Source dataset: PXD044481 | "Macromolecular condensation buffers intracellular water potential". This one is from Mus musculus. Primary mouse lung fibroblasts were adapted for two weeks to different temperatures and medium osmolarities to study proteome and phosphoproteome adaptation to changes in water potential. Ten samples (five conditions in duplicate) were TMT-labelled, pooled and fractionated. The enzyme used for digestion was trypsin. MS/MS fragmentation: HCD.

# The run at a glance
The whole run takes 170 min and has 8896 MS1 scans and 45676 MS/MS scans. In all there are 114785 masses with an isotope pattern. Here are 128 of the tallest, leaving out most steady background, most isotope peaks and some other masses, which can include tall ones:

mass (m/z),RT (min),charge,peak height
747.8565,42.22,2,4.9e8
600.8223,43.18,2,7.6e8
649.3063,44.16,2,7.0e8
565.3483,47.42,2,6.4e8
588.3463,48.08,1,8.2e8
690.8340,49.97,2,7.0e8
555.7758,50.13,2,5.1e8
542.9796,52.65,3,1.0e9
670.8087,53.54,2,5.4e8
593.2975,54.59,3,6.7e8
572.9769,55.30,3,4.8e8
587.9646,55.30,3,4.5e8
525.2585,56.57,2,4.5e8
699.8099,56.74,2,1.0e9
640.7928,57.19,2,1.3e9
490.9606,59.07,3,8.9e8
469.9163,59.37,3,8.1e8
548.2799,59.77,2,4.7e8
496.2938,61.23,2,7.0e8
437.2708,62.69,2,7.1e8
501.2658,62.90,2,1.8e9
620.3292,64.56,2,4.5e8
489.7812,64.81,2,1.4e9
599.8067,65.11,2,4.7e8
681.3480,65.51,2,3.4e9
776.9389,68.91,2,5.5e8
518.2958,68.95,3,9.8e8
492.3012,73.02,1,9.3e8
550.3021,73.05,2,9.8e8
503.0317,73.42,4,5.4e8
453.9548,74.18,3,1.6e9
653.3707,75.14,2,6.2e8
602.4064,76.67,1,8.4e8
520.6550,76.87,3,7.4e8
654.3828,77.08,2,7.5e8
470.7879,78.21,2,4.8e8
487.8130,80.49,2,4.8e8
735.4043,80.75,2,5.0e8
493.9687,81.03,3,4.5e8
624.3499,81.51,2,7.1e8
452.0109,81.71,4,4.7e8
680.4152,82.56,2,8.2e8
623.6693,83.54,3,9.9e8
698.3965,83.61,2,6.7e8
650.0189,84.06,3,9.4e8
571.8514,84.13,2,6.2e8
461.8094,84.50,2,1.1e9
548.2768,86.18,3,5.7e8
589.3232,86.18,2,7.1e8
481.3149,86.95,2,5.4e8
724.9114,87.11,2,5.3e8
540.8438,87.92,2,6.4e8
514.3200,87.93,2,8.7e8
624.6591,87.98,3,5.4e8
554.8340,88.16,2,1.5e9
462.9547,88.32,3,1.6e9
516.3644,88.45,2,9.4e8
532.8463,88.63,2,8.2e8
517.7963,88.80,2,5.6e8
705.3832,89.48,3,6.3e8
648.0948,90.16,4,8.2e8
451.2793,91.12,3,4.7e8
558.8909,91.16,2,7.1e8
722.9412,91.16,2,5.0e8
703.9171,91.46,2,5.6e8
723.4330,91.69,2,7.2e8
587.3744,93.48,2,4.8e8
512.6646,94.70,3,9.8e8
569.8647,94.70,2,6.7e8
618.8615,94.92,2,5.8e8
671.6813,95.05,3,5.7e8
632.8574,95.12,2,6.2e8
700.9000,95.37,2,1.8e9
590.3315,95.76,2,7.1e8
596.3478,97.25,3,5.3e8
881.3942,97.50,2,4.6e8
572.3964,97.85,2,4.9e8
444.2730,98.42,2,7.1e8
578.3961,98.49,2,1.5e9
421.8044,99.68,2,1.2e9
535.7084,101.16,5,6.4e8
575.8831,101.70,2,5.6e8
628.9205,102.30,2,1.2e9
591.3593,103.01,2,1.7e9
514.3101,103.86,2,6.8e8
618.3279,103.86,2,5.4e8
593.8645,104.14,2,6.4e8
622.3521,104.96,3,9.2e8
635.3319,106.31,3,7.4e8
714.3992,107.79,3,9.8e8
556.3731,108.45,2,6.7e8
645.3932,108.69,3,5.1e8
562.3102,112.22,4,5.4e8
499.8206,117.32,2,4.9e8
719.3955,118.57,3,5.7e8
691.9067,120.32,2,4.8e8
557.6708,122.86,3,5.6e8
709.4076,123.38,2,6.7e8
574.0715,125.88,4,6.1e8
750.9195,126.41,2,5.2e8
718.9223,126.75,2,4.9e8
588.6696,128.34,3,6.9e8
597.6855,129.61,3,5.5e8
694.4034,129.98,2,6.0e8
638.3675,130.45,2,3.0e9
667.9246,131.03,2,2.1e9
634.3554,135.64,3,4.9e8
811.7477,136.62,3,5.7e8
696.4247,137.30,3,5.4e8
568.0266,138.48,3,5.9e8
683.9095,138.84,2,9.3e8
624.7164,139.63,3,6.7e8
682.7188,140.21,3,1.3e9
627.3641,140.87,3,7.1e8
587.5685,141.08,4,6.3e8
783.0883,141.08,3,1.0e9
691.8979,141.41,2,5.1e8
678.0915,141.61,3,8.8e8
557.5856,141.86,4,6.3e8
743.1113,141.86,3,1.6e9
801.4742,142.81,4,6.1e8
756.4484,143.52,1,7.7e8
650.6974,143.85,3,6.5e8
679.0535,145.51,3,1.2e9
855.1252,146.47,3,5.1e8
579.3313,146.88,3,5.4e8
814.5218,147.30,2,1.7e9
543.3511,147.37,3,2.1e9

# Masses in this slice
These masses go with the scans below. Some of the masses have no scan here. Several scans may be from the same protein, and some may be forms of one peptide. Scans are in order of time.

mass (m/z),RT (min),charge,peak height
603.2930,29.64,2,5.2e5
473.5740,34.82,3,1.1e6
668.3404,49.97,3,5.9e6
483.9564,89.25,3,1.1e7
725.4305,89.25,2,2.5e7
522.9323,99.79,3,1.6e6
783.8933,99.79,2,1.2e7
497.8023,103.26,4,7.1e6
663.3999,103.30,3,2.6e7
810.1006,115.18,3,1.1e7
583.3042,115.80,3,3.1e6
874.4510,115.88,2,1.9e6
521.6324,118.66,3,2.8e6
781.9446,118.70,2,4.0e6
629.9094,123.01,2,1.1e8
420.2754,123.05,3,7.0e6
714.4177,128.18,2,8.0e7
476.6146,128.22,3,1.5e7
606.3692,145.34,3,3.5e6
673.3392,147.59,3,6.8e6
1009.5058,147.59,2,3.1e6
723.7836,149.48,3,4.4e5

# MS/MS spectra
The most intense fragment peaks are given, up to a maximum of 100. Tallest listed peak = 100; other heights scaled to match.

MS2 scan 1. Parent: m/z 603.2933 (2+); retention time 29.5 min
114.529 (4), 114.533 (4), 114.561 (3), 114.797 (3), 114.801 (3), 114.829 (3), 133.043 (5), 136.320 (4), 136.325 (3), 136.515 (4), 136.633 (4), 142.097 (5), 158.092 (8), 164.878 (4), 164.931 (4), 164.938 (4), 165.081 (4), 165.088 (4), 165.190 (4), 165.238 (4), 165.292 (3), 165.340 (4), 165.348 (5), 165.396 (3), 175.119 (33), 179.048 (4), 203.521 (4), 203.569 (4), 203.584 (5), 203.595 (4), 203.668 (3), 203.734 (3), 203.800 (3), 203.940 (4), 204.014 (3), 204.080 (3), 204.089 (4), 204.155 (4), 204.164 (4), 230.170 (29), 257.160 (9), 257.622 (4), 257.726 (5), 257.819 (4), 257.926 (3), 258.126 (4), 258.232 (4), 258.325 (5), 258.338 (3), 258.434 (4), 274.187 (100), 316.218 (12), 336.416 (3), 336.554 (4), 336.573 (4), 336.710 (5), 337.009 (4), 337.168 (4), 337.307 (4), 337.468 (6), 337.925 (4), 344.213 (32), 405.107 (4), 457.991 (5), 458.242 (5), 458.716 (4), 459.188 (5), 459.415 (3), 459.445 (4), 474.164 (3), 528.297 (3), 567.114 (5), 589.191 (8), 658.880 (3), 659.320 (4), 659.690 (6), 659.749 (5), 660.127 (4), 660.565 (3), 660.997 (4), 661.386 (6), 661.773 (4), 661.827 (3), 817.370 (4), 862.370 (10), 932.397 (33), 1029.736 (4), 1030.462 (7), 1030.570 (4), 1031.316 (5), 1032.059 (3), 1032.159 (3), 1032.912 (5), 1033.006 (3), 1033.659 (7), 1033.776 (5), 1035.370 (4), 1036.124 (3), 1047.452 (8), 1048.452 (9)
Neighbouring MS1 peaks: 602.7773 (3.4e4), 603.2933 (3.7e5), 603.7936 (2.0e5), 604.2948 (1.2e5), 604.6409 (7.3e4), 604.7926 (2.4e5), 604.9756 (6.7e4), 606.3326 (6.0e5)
Shortlist:
1) (tmt)-NPSC(cam)EDVR: 98%
Protein: 7SK snRNA methylphosphate capping enzyme (Mepce, Q8K3A9)
Peak annotations: 133.043 -> imm(C(cam)), 158.092 -> y1-NH3, 175.119 -> y1, 230.170 -> intact tag, 257.160 -> y2-NH3, 274.187 -> y2, 316.218 -> a1, 344.213 -> b1, 405.107 -> int C(cam)ED, 474.164 -> int PSC(cam)E, 528.297 -> b3, 589.191 -> int PSC(cam)ED, 817.370 -> b5, 862.370 -> y7, 932.397 -> b6

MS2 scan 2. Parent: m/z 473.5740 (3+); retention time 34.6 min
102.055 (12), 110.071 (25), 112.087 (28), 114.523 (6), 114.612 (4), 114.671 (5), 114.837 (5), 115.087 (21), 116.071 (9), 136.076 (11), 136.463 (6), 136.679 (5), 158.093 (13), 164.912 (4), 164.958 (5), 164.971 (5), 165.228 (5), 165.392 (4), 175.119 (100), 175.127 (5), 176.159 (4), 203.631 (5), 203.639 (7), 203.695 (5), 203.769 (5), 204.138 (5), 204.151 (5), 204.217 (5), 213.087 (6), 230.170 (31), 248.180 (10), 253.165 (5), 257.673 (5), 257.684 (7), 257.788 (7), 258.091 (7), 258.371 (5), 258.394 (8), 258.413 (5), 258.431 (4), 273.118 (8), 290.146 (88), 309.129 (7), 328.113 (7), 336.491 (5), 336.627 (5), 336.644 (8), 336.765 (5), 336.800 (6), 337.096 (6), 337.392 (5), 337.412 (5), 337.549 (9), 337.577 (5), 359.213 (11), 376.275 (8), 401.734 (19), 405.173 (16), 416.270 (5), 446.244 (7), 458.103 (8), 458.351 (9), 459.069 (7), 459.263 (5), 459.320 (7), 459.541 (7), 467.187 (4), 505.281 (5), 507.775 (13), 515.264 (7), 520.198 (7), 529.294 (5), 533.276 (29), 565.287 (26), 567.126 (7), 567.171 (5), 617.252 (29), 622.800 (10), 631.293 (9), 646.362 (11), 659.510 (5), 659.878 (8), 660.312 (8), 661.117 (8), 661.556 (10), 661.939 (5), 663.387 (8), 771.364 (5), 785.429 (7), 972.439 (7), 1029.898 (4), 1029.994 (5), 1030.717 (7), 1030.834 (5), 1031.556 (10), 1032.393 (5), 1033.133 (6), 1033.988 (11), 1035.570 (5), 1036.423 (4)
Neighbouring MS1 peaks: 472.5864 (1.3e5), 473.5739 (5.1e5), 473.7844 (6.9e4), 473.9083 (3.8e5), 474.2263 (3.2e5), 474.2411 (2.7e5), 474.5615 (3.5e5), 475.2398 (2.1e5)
Shortlist:
1) (tmt)-ESSLRPDDDR: 99%
Protein: Eukaryotic translation initiation factor 3 subunit A (Eif3a, P23116)
Peak annotations: 102.055 -> imm(E), 112.087 -> imm(R-NH3), 158.093 -> y1-NH3, 175.119 -> y1, 213.087 -> int PD, 230.170 -> intact tag, 273.118 -> y2-NH3, 290.146 -> y2, 309.129 -> y5 2+, 328.113 -> int PDD, 359.213 -> b1, 401.734 -> b5 2+, 405.173 -> y3, 446.244 -> b2, 505.281 -> a3, 507.775 -> b7 2+, 515.264 -> b3-H2O, 520.198 -> y4, 533.276 -> b3, 565.287 -> b8 2+, 617.252 -> y5, 622.800 -> b9 2+, 646.362 -> b4, 785.429 -> b5-NH3

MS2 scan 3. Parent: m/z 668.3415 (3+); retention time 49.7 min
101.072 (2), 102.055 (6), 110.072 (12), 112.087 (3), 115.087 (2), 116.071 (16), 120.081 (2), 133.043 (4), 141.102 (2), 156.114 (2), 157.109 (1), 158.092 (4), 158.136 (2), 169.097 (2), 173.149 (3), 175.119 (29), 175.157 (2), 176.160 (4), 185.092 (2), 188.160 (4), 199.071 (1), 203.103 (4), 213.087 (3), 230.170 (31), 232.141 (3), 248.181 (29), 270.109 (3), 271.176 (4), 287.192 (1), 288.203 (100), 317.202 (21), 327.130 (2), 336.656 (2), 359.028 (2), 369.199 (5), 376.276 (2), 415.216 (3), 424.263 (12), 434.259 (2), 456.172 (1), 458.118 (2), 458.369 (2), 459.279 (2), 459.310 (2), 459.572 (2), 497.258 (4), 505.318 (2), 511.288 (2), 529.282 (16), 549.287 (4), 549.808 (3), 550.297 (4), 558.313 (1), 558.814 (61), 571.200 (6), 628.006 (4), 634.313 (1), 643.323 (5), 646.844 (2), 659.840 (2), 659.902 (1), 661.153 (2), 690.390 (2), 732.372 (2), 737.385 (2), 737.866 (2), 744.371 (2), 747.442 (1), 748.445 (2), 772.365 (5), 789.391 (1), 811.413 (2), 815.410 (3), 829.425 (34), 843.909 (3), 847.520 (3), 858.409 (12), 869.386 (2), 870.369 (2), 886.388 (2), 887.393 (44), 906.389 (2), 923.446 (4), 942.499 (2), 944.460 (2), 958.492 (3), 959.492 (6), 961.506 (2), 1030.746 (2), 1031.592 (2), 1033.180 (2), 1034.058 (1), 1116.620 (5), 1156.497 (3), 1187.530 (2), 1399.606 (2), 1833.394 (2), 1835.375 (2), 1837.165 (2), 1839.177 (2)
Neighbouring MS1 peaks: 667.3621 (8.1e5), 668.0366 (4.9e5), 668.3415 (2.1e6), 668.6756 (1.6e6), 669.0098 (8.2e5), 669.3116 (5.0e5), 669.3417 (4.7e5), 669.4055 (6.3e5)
Shortlist:
1) (tmt)-SPDNEDPGDSK(tmt)DIR: 99%
Protein: Golgi phosphoprotein 3-like (Golph3l, Q8R088)
Peak annotations: 102.055 -> imm(E), 112.087 -> imm(R-NH3), 157.109 -> y1-H2O, 158.092 -> y1-NH3, 175.119 -> y1, 185.092 -> int PD-CO, 213.087 -> int PD, 230.170 -> intact tag, 270.109 -> int DPG, 271.176 -> y2-NH3, 288.203 -> y2, 317.202 -> b1, 327.130 -> int PDN, 424.263 -> y5 2+, 456.172 -> int PDNE, 529.282 -> b3, 549.808 -> y8-H2O 2+, 550.297 -> y8-NH3 2+, 558.814 -> y8 2+, 571.200 -> int PDNED, 643.323 -> b4, 737.866 -> y11 2+, 744.371 -> a5, 772.365 -> b5, 829.425 -> int PGDSK(tmt)D, 843.909 -> y13 2+, 847.520 -> y5, 858.409 -> b12 2+, 869.386 -> b6-H2O, 870.369 -> b6-NH3, 887.393 -> b6, 1116.620 -> y8, 1156.497 -> b9

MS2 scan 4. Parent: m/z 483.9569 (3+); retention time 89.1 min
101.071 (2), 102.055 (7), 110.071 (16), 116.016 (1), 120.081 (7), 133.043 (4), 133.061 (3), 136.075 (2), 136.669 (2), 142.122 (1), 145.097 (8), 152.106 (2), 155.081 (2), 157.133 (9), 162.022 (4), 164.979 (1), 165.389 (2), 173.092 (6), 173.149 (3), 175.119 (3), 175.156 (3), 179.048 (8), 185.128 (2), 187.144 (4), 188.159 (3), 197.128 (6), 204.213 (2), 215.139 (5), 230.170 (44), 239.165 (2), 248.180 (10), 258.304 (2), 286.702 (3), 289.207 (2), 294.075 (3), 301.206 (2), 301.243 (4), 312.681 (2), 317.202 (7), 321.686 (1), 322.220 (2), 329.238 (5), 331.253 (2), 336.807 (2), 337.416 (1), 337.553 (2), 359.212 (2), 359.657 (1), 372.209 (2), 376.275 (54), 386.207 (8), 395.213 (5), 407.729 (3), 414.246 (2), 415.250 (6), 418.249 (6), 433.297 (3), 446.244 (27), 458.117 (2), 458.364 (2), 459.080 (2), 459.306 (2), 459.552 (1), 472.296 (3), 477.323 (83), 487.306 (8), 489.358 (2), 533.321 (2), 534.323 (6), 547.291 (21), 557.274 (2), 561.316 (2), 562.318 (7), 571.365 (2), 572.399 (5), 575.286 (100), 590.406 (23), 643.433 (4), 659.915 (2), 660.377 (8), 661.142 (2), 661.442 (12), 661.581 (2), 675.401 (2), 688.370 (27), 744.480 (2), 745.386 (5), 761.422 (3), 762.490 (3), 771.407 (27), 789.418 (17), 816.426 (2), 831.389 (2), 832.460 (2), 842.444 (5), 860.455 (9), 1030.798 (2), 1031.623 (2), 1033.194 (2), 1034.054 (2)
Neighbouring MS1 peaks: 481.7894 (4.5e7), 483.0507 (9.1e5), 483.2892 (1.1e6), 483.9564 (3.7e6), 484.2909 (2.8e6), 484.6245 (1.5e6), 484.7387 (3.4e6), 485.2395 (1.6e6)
Shortlist:
1) (tmt)-SEEITALTK(tmt): 99%
Protein: AMP deaminase 3 (Ampd3, O08739)
Peak annotations: 102.055 -> imm(E), 145.097 -> int TA-CO, 155.081 -> int TA-H2O, 157.133 -> int AL-CO, 173.092 -> int TA, 185.128 -> int AL, 187.144 -> int IT-CO, 197.128 -> int IT-H2O, 215.139 -> int IT, 230.170 -> intact tag, 239.165 -> y2 2+, 286.702 -> y3-H2O 2+, 289.207 -> a1, 317.202 -> b1, 322.220 -> y4-H2O 2+, 376.275 -> y1, 418.249 -> a2, 446.244 -> b2, 477.323 -> y2, 547.291 -> a3, 557.274 -> b3-H2O, 572.399 -> y3-H2O, 575.286 -> b3, 590.406 -> y3, 643.433 -> y4-H2O, 660.377 -> a4, 661.442 -> y4, 688.370 -> b4, 744.480 -> y5-H2O, 761.422 -> a5, 762.490 -> y5, 771.407 -> b5-H2O, 789.418 -> b5, 832.460 -> a6, 842.444 -> b6-H2O, 860.455 -> b6

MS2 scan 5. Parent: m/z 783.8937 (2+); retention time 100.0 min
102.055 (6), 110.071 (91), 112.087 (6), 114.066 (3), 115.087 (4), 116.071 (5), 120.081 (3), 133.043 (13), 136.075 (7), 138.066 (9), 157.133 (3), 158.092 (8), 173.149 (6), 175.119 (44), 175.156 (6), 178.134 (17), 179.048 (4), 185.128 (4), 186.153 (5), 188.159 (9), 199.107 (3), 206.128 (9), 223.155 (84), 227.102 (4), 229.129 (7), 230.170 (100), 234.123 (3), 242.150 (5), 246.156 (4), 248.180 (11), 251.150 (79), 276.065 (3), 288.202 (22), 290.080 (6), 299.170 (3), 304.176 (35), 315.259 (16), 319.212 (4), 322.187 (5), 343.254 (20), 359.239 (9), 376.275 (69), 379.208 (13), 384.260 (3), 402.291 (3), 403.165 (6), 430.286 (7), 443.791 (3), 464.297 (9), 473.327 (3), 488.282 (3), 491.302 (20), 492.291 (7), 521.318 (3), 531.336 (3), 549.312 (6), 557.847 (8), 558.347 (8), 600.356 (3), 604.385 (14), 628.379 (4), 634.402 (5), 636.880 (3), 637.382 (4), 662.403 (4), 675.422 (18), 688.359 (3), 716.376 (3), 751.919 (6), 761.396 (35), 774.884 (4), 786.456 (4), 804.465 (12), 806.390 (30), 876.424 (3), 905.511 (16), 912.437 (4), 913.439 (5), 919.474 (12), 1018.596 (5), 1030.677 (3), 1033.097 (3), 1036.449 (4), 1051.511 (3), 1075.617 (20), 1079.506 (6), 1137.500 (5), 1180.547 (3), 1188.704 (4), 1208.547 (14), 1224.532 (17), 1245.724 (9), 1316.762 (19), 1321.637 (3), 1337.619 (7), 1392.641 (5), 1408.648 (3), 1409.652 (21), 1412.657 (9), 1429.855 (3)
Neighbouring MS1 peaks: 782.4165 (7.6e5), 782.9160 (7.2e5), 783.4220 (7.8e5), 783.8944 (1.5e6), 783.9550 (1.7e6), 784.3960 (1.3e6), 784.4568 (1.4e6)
Shortlist:
1) (tmt)-LSTC(cam)DLC(cam)EIAR: 99%
Protein: AMP deaminase 3 (Ampd3, O08739)
Peak annotations: 102.055 -> imm(E), 112.087 -> imm(R-NH3), 133.043 -> imm(C(cam)), 158.092 -> y1-NH3, 175.119 -> y1, 229.129 -> y2-NH3, 230.170 -> intact tag, 246.156 -> y2, 315.259 -> a1, 343.254 -> b1, 359.239 -> y3, 402.291 -> a2, 403.165 -> int LC(cam)E, 430.286 -> b2, 488.282 -> y4, 531.336 -> b3, 761.396 -> y6, 774.884 -> prec-H2O 2+, 806.390 -> b5, 876.424 -> y7, 919.474 -> b6, 1036.449 -> y8, 1051.511 -> a7, 1079.506 -> b7, 1137.500 -> y9, 1180.547 -> a8, 1208.547 -> b8, 1224.532 -> y10, 1321.637 -> b9

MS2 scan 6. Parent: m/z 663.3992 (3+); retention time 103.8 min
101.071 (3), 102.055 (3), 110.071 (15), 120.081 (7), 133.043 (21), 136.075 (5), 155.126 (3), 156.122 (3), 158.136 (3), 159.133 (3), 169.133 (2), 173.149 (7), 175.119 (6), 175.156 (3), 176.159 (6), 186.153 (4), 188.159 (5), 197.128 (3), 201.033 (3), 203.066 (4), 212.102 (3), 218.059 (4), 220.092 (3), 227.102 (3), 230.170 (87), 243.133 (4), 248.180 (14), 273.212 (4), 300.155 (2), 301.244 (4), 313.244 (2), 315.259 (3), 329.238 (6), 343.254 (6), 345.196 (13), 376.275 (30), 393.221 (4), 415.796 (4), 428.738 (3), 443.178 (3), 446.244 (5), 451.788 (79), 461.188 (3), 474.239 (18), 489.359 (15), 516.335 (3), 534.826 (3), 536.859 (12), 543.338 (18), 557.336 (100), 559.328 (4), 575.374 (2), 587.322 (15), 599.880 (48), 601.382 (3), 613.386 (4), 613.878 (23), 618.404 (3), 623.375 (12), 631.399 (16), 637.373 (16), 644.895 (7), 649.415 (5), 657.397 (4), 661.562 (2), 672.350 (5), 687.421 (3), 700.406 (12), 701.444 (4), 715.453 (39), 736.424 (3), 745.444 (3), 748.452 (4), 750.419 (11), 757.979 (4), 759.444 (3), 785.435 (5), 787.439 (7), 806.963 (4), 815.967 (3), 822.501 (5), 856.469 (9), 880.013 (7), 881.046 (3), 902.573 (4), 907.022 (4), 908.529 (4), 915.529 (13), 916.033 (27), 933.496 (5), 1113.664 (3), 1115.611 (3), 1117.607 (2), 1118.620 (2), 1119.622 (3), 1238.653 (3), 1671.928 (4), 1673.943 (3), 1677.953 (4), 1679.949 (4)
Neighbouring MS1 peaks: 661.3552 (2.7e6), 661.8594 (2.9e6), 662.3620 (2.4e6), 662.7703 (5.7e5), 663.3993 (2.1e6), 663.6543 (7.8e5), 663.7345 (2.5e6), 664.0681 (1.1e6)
Shortlist:
1) (tmt)-DELLSEK(tmt)PEIK(tmt): 99%
Protein: Nuclear factor 1 B-type (Nfib, P97863)
Peak annotations: 102.055 -> imm(E), 230.170 -> intact tag, 345.196 -> b1, 376.275 -> y1, 446.244 -> a2, 474.239 -> b2, 489.359 -> y2, 536.859 -> y5 2+, 559.328 -> a3, 587.322 -> b3, 601.382 -> y6 2+, 618.404 -> y3, 637.373 -> b7 2+, 644.895 -> y7 2+, 657.397 -> prec-H2O 3+, 687.421 -> int LSEK(tmt), 700.406 -> b4, 701.444 -> y8 2+, 715.453 -> y4, 750.419 -> b9 2+, 757.979 -> y9 2+, 759.444 -> a5, 787.439 -> b5, 806.963 -> b10 2+, 822.501 -> y10 2+

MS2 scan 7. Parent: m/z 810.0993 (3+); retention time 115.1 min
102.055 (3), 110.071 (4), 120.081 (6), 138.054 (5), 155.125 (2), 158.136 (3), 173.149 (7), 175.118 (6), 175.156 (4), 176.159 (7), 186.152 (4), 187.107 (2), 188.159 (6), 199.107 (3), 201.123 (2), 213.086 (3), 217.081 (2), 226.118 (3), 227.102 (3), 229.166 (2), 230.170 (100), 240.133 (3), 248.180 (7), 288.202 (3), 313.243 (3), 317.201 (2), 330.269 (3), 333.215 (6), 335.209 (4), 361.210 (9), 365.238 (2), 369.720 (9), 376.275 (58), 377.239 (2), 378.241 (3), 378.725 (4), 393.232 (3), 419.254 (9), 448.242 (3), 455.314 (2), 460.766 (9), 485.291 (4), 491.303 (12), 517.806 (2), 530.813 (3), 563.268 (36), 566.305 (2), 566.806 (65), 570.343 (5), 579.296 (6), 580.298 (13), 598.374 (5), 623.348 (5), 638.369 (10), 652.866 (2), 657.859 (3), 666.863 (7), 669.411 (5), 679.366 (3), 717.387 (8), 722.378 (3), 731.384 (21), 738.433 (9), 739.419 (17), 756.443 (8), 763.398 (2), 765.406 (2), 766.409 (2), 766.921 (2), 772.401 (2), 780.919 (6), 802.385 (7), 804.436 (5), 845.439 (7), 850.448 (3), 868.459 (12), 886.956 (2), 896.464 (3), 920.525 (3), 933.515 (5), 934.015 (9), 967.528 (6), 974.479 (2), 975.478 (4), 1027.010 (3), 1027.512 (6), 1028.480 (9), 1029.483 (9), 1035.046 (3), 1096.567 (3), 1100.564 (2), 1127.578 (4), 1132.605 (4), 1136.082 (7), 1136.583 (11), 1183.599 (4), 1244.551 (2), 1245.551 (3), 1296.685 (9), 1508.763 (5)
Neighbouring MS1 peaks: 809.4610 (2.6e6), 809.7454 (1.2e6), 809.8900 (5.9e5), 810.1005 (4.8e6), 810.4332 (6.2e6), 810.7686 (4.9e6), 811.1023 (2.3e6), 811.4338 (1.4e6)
Shortlist:
1) (tmt)-MSDK(tmt)PDLSEVETFDK(tmt): 99%
Protein: Thymosin beta 15b like (Tmsb15l, Q8C0W0)
Peak annotations: 102.055 -> imm(E), 120.081 -> imm(F), 201.123 -> int LS, 213.086 -> int PD, 217.081 -> int SE, 230.170 -> intact tag, 333.215 -> a1, 361.210 -> b1, 376.275 -> y1, 448.242 -> b2, 455.314 -> int K(tmt)P, 460.766 -> b4 2+, 491.303 -> y2, 563.268 -> b3, 566.806 -> b6 2+, 570.343 -> int DK(tmt)P, 623.348 -> b7 2+, 638.369 -> y3, 657.859 -> b8-H2O 2+, 666.863 -> b8 2+, 722.378 -> b9-H2O 2+, 731.384 -> b9 2+, 739.419 -> y4, 772.401 -> b10-NH3 2+, 780.919 -> b10 2+, 845.439 -> b11 2+, 850.448 -> y5-H2O, 868.459 -> y5, 886.956 -> b12-H2O 2+, 920.525 -> b4, 933.515 -> y12 2+, 934.015 -> y12 2+ isotope, 967.528 -> y6, 1027.010 -> b14 2+, 1027.512 -> b14 2+ isotope, 1096.567 -> y7, 1132.605 -> b6, 1183.599 -> y8, 1296.685 -> y9, 1508.763 -> y11

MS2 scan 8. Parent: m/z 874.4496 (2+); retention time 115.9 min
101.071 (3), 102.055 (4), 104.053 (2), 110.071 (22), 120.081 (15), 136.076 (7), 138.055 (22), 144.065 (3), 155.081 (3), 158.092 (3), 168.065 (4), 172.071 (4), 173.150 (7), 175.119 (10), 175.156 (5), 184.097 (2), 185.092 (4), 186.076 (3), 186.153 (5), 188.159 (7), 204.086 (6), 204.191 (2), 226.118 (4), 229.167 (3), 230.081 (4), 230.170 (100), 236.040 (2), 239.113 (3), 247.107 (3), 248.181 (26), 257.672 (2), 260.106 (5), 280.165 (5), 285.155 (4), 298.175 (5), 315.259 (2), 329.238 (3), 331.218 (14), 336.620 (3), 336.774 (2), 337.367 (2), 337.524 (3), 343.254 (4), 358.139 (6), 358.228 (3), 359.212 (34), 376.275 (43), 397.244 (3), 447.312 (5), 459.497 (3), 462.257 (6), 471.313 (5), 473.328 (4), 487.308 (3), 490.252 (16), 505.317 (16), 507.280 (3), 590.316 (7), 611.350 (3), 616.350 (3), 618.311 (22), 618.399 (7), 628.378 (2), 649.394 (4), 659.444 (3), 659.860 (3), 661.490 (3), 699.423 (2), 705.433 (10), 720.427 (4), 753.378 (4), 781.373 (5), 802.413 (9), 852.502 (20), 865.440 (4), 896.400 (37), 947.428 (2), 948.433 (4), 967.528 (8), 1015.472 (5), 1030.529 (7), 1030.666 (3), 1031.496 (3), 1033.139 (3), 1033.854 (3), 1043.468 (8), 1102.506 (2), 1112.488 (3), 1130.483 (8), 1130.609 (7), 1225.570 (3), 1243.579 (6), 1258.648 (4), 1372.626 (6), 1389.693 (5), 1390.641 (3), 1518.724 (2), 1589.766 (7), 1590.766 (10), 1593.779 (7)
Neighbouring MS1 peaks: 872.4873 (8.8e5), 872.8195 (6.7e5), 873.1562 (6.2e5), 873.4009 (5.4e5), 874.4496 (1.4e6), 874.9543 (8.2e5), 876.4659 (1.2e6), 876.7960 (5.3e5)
Shortlist:
1) (tmt)-EMQYDFSLEK(tmt): 99%
Protein: Ubiquitin-associated protein 1 (Ubap1, Q8BH48)
Peak annotations: 101.071 -> imm(Q), 102.055 -> imm(E), 104.053 -> imm(M), 120.081 -> imm(F), 136.076 -> imm(Y), 230.170 -> intact tag, 260.106 -> int MQ, 331.218 -> a1, 359.212 -> b1, 376.275 -> y1, 462.257 -> a2, 487.308 -> y2-H2O, 490.252 -> b2, 505.317 -> y2, 590.316 -> a3, 618.311 -> b3, 618.399 -> y3, 705.433 -> y4, 753.378 -> a4, 781.373 -> b4, 852.502 -> y5, 865.440 -> prec-H2O 2+, 896.400 -> b5, 967.528 -> y6, 1015.472 -> a6, 1043.468 -> b6, 1112.488 -> b7-H2O, 1225.570 -> b8-H2O, 1243.579 -> b8, 1258.648 -> y8, 1372.626 -> b9, 1389.693 -> y9

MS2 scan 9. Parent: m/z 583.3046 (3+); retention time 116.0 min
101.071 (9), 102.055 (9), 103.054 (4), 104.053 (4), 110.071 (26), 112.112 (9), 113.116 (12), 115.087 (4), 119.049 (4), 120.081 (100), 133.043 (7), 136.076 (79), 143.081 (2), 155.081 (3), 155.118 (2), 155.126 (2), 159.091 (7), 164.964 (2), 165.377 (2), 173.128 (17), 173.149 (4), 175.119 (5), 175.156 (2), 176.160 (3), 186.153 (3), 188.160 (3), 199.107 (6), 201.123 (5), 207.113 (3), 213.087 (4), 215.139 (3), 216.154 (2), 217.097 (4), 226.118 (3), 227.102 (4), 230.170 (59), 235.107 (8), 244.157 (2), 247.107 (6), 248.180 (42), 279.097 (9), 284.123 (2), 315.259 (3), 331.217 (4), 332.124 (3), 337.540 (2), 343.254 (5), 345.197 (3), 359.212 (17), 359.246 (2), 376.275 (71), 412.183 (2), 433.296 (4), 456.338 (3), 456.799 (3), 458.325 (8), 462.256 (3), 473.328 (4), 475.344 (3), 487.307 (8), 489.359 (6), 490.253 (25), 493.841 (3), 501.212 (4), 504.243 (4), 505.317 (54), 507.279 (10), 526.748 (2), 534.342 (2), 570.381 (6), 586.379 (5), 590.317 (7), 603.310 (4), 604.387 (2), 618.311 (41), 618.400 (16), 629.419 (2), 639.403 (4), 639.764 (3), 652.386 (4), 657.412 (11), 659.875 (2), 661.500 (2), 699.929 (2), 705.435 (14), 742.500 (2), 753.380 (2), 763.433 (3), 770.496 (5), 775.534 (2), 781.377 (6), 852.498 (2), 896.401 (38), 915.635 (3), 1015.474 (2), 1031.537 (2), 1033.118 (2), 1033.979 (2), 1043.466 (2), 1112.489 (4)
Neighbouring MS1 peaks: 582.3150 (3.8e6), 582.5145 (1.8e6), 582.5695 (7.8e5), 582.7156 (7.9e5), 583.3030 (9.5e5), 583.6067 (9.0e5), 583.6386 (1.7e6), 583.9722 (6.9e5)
Same neutral mass as scan 8, in a different charge state and at about the same time. Shared peaks include that scan's b4, b5, b6, y1, y2, y3, y4 and y5.
Shortlist:
1) (tmt)-EMQYDFSLEK(tmt): 99%
Protein: Ubiquitin-associated protein 1 (Ubap1, Q8BH48)
Peak annotations: 101.071 -> imm(Q), 102.055 -> imm(E), 104.053 -> imm(M), 120.081 -> imm(F), 136.076 -> imm(Y), 173.128 -> int SL-CO, 201.123 -> int SL, 207.113 -> int FS-CO, 217.097 -> int FS-H2O, 230.170 -> intact tag, 235.107 -> int FS, 244.157 -> y2-H2O 2+, 279.097 -> int YD, 331.217 -> a1, 359.212 -> b1, 359.246 -> y1-NH3, 376.275 -> y1, 462.256 -> a2, 487.307 -> y2-H2O, 490.253 -> b2, 505.317 -> y2, 590.317 -> a3, 618.311 -> b3, 618.400 -> y3, 705.435 -> y4, 753.380 -> a4, 781.377 -> b4, 852.498 -> y5, 896.401 -> b5, 1015.474 -> a6, 1043.466 -> b6, 1112.489 -> b7-H2O

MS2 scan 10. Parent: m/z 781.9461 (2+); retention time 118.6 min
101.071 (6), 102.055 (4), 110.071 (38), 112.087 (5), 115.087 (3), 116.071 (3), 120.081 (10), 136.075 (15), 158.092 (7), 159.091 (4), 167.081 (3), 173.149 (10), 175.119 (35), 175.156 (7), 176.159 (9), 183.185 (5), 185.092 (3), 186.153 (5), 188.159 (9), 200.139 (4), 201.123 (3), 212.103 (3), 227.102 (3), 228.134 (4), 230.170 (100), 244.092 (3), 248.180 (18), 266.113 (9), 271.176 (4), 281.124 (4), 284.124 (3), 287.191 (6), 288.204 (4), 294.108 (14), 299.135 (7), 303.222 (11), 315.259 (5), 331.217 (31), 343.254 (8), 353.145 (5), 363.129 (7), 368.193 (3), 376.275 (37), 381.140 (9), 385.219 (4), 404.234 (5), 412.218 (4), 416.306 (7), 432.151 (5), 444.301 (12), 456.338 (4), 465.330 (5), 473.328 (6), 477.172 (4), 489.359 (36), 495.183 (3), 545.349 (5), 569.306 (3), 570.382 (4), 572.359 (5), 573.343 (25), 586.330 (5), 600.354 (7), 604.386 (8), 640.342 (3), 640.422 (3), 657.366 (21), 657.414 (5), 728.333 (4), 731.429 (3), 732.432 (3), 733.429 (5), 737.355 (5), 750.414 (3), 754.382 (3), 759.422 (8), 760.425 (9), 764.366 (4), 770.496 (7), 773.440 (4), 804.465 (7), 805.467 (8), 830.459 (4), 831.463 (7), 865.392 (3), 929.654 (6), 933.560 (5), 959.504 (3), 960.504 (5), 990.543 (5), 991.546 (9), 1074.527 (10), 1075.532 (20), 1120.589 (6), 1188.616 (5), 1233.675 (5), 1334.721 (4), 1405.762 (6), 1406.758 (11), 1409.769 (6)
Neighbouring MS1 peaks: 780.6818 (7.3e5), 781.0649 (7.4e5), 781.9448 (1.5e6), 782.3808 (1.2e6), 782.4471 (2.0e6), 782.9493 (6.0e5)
Shortlist:
1) (tmt)-TIEWAEDIK(tmt): 99%
Protein: Ubiquitin-associated protein 1 (Ubap1, Q8BH48)
Peak annotations: 102.055 -> imm(E), 159.091 -> imm(W), 230.170 -> intact tag, 303.222 -> a1, 331.217 -> b1, 376.275 -> y1, 416.306 -> a2, 444.301 -> b2, 489.359 -> y2, 545.349 -> a3, 573.343 -> b3, 604.386 -> y3, 731.429 -> a4, 733.429 -> y4, 759.422 -> b4, 804.465 -> y5, 830.459 -> b5, 959.504 -> b6, 990.543 -> y6, 1074.527 -> b7

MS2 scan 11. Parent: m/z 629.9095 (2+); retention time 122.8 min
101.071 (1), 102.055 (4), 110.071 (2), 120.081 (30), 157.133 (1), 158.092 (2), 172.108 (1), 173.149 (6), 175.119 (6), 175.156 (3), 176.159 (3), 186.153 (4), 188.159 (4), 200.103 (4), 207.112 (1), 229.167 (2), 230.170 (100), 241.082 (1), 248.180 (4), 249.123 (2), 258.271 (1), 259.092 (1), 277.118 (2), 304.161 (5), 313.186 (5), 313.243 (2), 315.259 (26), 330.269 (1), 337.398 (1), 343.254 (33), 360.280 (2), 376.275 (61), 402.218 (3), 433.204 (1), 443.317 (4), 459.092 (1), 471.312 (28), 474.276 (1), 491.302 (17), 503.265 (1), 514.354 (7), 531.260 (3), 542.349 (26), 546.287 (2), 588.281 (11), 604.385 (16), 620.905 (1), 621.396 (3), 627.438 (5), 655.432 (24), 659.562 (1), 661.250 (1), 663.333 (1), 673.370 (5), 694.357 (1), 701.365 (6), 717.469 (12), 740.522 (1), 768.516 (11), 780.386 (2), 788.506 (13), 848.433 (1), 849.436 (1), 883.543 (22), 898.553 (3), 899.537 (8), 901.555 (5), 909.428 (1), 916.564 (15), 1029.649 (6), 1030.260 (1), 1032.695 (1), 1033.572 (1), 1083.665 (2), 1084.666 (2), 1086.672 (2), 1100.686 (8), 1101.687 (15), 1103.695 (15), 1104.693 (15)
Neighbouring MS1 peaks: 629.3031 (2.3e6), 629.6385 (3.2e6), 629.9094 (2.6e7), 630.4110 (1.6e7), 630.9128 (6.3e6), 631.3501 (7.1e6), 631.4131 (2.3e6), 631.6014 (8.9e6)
Shortlist:
1) (tmt)-IQALLDK(tmt): 99%
Protein: Catalase (Cat, P24270)
Peak annotations: 101.071 -> imm(Q), 172.108 -> int QA-CO, 200.103 -> int QA, 230.170 -> intact tag, 313.186 -> int QAL, 315.259 -> a1, 343.254 -> b1, 376.275 -> y1, 443.317 -> a2, 471.312 -> b2, 474.276 -> y2-NH3, 491.302 -> y2, 514.354 -> a3, 542.349 -> b3, 604.385 -> y3, 620.905 -> prec-H2O 2+, 621.396 -> prec-NH3 2+, 627.438 -> a4, 655.432 -> b4, 717.469 -> y4, 740.522 -> a5, 768.516 -> b5, 788.506 -> y5, 883.543 -> b6, 898.553 -> y6-H2O, 899.537 -> y6-NH3, 916.564 -> y6

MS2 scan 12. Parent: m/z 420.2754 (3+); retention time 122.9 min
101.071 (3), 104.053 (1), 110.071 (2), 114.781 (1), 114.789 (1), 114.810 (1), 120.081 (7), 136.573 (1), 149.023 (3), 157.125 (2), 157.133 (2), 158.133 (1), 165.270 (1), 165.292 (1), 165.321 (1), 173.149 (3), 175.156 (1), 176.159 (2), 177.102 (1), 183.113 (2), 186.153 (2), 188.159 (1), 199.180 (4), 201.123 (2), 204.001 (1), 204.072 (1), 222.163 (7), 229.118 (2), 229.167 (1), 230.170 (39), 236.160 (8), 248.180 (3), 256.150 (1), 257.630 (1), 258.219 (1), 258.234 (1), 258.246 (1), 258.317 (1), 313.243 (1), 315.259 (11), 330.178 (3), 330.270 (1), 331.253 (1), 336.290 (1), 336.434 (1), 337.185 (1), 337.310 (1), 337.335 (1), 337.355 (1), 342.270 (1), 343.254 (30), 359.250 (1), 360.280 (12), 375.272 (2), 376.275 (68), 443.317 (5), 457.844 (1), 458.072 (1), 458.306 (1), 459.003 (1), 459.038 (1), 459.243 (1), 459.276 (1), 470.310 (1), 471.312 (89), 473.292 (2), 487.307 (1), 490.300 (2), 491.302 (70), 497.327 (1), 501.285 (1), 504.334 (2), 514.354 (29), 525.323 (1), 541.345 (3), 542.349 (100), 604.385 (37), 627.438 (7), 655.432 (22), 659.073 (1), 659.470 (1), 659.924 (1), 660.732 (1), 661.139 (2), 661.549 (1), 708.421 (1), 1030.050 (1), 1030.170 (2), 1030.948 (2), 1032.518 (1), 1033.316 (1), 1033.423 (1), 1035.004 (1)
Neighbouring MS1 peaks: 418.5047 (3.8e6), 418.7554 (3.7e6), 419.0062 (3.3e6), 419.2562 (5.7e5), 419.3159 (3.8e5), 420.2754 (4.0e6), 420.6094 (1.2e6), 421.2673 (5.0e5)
Same neutral mass as scan 11, in a different charge state and at about the same time. Recurring here: that scan's b1, b2, b3, b4, y1, y2 and y3.
Shortlist:
1) (tmt)-IQALLDK(tmt): 98%
Protein: Catalase (Cat, P24270)
Peak annotations: 101.071 -> imm(Q), 201.123 -> int LD-CO, 229.118 -> int LD, 230.170 -> intact tag, 315.259 -> a1, 343.254 -> b1, 359.250 -> y1-NH3, 376.275 -> y1, 443.317 -> a2, 471.312 -> b2, 473.292 -> y2-H2O, 491.302 -> y2, 514.354 -> a3, 525.323 -> b3-NH3, 542.349 -> b3, 604.385 -> y3, 627.438 -> a4, 655.432 -> b4

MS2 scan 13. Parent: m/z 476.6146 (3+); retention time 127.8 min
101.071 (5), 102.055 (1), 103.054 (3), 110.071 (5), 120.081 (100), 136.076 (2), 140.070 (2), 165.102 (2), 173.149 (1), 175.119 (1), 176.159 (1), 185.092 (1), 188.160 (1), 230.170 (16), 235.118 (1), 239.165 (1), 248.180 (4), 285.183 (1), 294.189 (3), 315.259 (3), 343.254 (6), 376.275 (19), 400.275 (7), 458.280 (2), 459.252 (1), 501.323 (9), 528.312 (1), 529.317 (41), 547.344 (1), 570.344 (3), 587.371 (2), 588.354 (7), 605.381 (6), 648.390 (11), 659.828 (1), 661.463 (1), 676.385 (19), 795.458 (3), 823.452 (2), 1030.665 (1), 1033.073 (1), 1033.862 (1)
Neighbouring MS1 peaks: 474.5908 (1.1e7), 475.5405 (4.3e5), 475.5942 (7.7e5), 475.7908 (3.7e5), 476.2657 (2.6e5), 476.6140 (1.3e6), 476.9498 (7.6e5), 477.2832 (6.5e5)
Shortlist:
1) (tmt)-LGEFFQTK(tmt): 99%
Protein: 116 kDa U5 small nuclear ribonucleoprotein component (Eftud2, O08810)
Peak annotations: 101.071 -> imm(Q), 102.055 -> imm(E), 120.081 -> imm(F), 230.170 -> intact tag, 239.165 -> y2 2+, 294.189 -> y3-H2O 2+, 315.259 -> a1, 343.254 -> b1, 376.275 -> y1, 400.275 -> b2, 501.323 -> a3, 529.317 -> b3, 587.371 -> y3-H2O, 588.354 -> y3-NH3, 605.381 -> y3, 648.390 -> a4, 676.385 -> b4, 795.458 -> a5, 823.452 -> b5

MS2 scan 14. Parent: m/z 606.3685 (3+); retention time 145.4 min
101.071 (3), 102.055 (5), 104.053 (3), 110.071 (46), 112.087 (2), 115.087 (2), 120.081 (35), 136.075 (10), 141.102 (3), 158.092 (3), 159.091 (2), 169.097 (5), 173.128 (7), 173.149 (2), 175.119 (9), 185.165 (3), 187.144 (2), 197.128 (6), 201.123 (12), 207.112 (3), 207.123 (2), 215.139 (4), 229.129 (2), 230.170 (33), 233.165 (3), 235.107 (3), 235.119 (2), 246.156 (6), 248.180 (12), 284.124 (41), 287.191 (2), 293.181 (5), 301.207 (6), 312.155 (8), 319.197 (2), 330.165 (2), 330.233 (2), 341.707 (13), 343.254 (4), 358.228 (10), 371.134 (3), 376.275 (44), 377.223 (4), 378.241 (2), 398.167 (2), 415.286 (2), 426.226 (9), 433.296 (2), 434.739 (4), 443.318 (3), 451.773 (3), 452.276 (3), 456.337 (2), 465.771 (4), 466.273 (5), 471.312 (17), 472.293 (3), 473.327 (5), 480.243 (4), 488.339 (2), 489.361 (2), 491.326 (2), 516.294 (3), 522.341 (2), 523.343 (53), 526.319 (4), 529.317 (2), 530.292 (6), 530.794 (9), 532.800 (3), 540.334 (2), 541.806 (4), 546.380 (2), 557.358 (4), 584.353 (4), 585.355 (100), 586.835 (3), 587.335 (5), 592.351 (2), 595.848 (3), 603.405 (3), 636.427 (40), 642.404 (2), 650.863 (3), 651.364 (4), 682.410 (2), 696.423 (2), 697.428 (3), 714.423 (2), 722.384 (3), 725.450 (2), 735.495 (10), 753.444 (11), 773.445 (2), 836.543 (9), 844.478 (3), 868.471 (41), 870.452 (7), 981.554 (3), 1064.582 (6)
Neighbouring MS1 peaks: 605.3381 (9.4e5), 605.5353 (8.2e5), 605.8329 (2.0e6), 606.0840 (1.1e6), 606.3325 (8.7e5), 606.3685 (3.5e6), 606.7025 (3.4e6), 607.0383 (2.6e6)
Shortlist:
1) (tmt)-GALNPADITVLFK(tmt): 99%
Protein: Negative elongation factor D (Nelfcd, Q922L6)
Peak annotations: 120.081 -> imm(F), 141.102 -> int PA-CO, 169.097 -> int PA, 173.128 -> int TV-CO, 187.144 -> int IT-CO, 197.128 -> int IT-H2O, 201.123 -> int TV, 215.139 -> int IT, 230.170 -> intact tag, 284.124 -> int PAD, 287.191 -> b1, 312.155 -> int DIT-H2O, 330.165 -> int DIT, 330.233 -> a2, 358.228 -> b2, 376.275 -> y1, 398.167 -> int NPAD, 443.318 -> a3, 471.312 -> b3, 523.343 -> y2, 557.358 -> a4, 585.355 -> b4, 636.427 -> y3, 682.410 -> b5, 725.450 -> a6, 735.495 -> y4, 753.444 -> b6, 836.543 -> y5, 868.471 -> b7, 981.554 -> b8, 1064.582 -> b9-H2O

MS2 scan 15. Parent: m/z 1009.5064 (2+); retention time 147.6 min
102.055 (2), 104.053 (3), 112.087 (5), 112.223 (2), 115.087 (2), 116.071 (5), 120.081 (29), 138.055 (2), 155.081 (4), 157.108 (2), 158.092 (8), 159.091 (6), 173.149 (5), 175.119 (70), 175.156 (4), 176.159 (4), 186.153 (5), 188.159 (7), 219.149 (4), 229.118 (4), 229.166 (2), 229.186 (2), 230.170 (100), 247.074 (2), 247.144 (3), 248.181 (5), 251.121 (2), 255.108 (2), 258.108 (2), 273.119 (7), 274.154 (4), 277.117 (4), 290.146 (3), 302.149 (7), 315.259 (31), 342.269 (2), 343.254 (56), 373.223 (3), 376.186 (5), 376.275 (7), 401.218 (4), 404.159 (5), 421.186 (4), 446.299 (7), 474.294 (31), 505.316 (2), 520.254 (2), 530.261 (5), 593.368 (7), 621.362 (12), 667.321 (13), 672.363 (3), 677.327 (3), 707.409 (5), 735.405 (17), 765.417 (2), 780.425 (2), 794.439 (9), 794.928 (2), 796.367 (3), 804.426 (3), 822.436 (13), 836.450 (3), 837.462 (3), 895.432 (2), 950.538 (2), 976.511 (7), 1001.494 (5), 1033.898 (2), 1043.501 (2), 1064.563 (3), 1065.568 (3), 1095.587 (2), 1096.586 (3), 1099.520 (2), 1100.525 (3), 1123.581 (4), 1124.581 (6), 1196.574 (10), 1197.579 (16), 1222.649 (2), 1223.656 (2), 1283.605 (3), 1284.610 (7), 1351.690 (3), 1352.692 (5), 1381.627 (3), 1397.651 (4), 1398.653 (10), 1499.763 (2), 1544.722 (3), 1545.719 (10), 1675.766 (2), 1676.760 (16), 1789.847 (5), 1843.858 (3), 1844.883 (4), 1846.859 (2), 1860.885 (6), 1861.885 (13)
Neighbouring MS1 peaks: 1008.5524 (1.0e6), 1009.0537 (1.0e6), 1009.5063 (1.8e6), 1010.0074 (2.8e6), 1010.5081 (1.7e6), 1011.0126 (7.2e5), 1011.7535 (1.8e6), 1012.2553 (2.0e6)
Shortlist:
1) (tmt)-LMFNSPGFVEFVMDR: 99%
Protein: 26S proteasome non-ATPase regulatory subunit 5 (Psmd5, Q8BJY1)
Peak annotations: 102.055 -> imm(E), 104.053 -> imm(M), 112.087 -> imm(R-NH3), 120.081 -> imm(F), 155.081 -> int PG, 157.108 -> y1-H2O, 158.092 -> y1-NH3, 175.119 -> y1, 219.149 -> int FV-CO, 229.118 -> int VE, 230.170 -> intact tag, 247.074 -> int MD, 247.144 -> int FV, 273.119 -> y2-NH3, 277.117 -> int EF, 290.146 -> y2, 302.149 -> int PGF, 315.259 -> a1, 343.254 -> b1, 376.186 -> int FVE, 401.218 -> int PGFV, 404.159 -> y3-NH3, 421.186 -> y3, 446.299 -> a2, 474.294 -> b2, 520.254 -> y4, 530.261 -> int PGFVE, 593.368 -> a3, 621.362 -> b3, 667.321 -> y5, 677.327 -> int PGFVEF, 707.409 -> a4, 735.405 -> b4, 794.439 -> a5, 796.367 -> y6, 804.426 -> b5-H2O, 822.436 -> b5, 895.432 -> y7, 976.511 -> b7, 1095.587 -> a8, 1099.520 -> y9, 1123.581 -> b8, 1124.581 -> b8 isotope, 1196.574 -> y10, 1222.649 -> b9, 1223.656 -> b9 isotope, 1283.605 -> y11, 1351.690 -> b10, 1352.692 -> b10 isotope, 1397.651 -> y12, 1544.722 -> y13, 1675.766 -> y14

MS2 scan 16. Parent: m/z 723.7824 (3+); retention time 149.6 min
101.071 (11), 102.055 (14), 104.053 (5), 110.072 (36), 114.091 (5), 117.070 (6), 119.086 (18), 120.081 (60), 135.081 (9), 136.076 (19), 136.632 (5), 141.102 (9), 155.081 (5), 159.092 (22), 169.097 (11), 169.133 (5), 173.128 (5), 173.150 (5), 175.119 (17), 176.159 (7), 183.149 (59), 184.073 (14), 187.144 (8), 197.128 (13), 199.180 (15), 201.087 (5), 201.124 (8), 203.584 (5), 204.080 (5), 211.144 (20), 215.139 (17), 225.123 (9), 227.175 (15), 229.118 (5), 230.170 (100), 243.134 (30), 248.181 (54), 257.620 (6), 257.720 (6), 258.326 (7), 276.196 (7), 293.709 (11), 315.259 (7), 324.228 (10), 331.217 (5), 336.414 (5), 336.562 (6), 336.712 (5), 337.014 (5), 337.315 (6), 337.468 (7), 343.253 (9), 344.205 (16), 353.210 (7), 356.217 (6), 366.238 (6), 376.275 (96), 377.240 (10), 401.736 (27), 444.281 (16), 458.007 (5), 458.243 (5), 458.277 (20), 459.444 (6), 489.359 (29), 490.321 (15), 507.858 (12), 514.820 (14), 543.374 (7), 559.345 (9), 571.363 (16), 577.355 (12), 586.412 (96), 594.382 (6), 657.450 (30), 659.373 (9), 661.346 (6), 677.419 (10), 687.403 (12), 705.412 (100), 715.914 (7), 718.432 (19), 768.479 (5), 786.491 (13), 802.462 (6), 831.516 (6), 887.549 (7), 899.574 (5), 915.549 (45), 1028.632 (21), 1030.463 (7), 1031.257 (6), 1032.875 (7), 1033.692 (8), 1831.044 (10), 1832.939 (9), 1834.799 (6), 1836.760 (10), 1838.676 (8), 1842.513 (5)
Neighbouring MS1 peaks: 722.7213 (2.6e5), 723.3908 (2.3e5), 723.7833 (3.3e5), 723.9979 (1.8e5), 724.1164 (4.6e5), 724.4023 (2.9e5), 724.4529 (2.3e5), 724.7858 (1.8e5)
Shortlist:
1) (tmt)-FLSQPILLELEAPLK(tmt): 98%
Protein: Serine/threonine-protein phosphatase PP1-alpha catalytic subunit (Ppp1ca, P62137) (or a close relative)
Peak annotations: 101.071 -> imm(Q), 102.055 -> imm(E), 120.081 -> imm(F), 230.170 -> intact tag, 293.709 -> y3 2+, 324.228 -> int PIL, 356.217 -> int LLE, 376.275 -> y1, 377.240 -> b1, 489.359 -> y2, 490.321 -> b2, 559.345 -> b3-H2O, 577.355 -> b3, 586.412 -> y3, 657.450 -> y4, 677.419 -> a4, 687.403 -> b4-H2O, 705.412 -> b4, 768.479 -> y5-H2O, 786.491 -> y5, 802.462 -> b5, 887.549 -> a6, 899.574 -> y6, 915.549 -> b6, 1028.632 -> b7

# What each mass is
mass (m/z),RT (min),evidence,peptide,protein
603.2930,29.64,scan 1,(tmt)-NPSC(cam)EDVR,Mepce
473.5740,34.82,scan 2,(tmt)-ESSLRPDDDR,Eif3a
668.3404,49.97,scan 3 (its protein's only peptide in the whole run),(tmt)-SPDNEDPGDSK(tmt)DIR,Golph3l (rests on one peptide)
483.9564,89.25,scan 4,(tmt)-SEEITALTK(tmt),Ampd3
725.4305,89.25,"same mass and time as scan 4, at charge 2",(tmt)-SEEITALTK(tmt),Ampd3
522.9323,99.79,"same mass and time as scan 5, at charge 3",(tmt)-LSTC(cam)DLC(cam)EIAR,Ampd3
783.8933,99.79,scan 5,(tmt)-LSTC(cam)DLC(cam)EIAR,Ampd3
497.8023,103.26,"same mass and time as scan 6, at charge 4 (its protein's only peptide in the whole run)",(tmt)-DELLSEK(tmt)PEIK(tmt),Nfib (rests on one peptide)
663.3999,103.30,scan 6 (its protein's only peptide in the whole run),(tmt)-DELLSEK(tmt)PEIK(tmt),Nfib (rests on one peptide)
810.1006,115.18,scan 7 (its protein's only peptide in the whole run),(tmt)-MSDK(tmt)PDLSEVETFDK(tmt),Tmsb15l (rests on one peptide)
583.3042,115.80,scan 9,(tmt)-EMQYDFSLEK(tmt),Ubap1
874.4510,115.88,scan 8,(tmt)-EMQYDFSLEK(tmt),Ubap1
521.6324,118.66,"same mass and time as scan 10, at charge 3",(tmt)-TIEWAEDIK(tmt),Ubap1
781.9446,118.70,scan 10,(tmt)-TIEWAEDIK(tmt),Ubap1
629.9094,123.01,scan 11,(tmt)-IQALLDK(tmt),Cat
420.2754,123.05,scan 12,(tmt)-IQALLDK(tmt),Cat
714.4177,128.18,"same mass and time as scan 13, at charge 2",(tmt)-LGEFFQTK(tmt),Eftud2
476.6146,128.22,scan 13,(tmt)-LGEFFQTK(tmt),Eftud2
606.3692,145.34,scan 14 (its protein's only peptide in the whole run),(tmt)-GALNPADITVLFK(tmt),Nelfcd (rests on one peptide)
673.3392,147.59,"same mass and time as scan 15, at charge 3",(tmt)-LMFNSPGFVEFVMDR,Psmd5
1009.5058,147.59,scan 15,(tmt)-LMFNSPGFVEFVMDR,Psmd5
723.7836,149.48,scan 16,(tmt)-FLSQPILLELEAPLK(tmt),Ppp1ca (or a close relative)

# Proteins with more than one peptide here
- Scans 4 and 5: 2 peptides of AMP deaminase 3 (Ampd3, O08739). These scans cover residues 687-697 and 758-766 of its 766 residues.
- Scans 8, 9 and 10: 2 peptides of Ubiquitin-associated protein 1 (Ubap1, Q8BH48). These scans cover residues 51-60 and 62-70 of its 502 residues.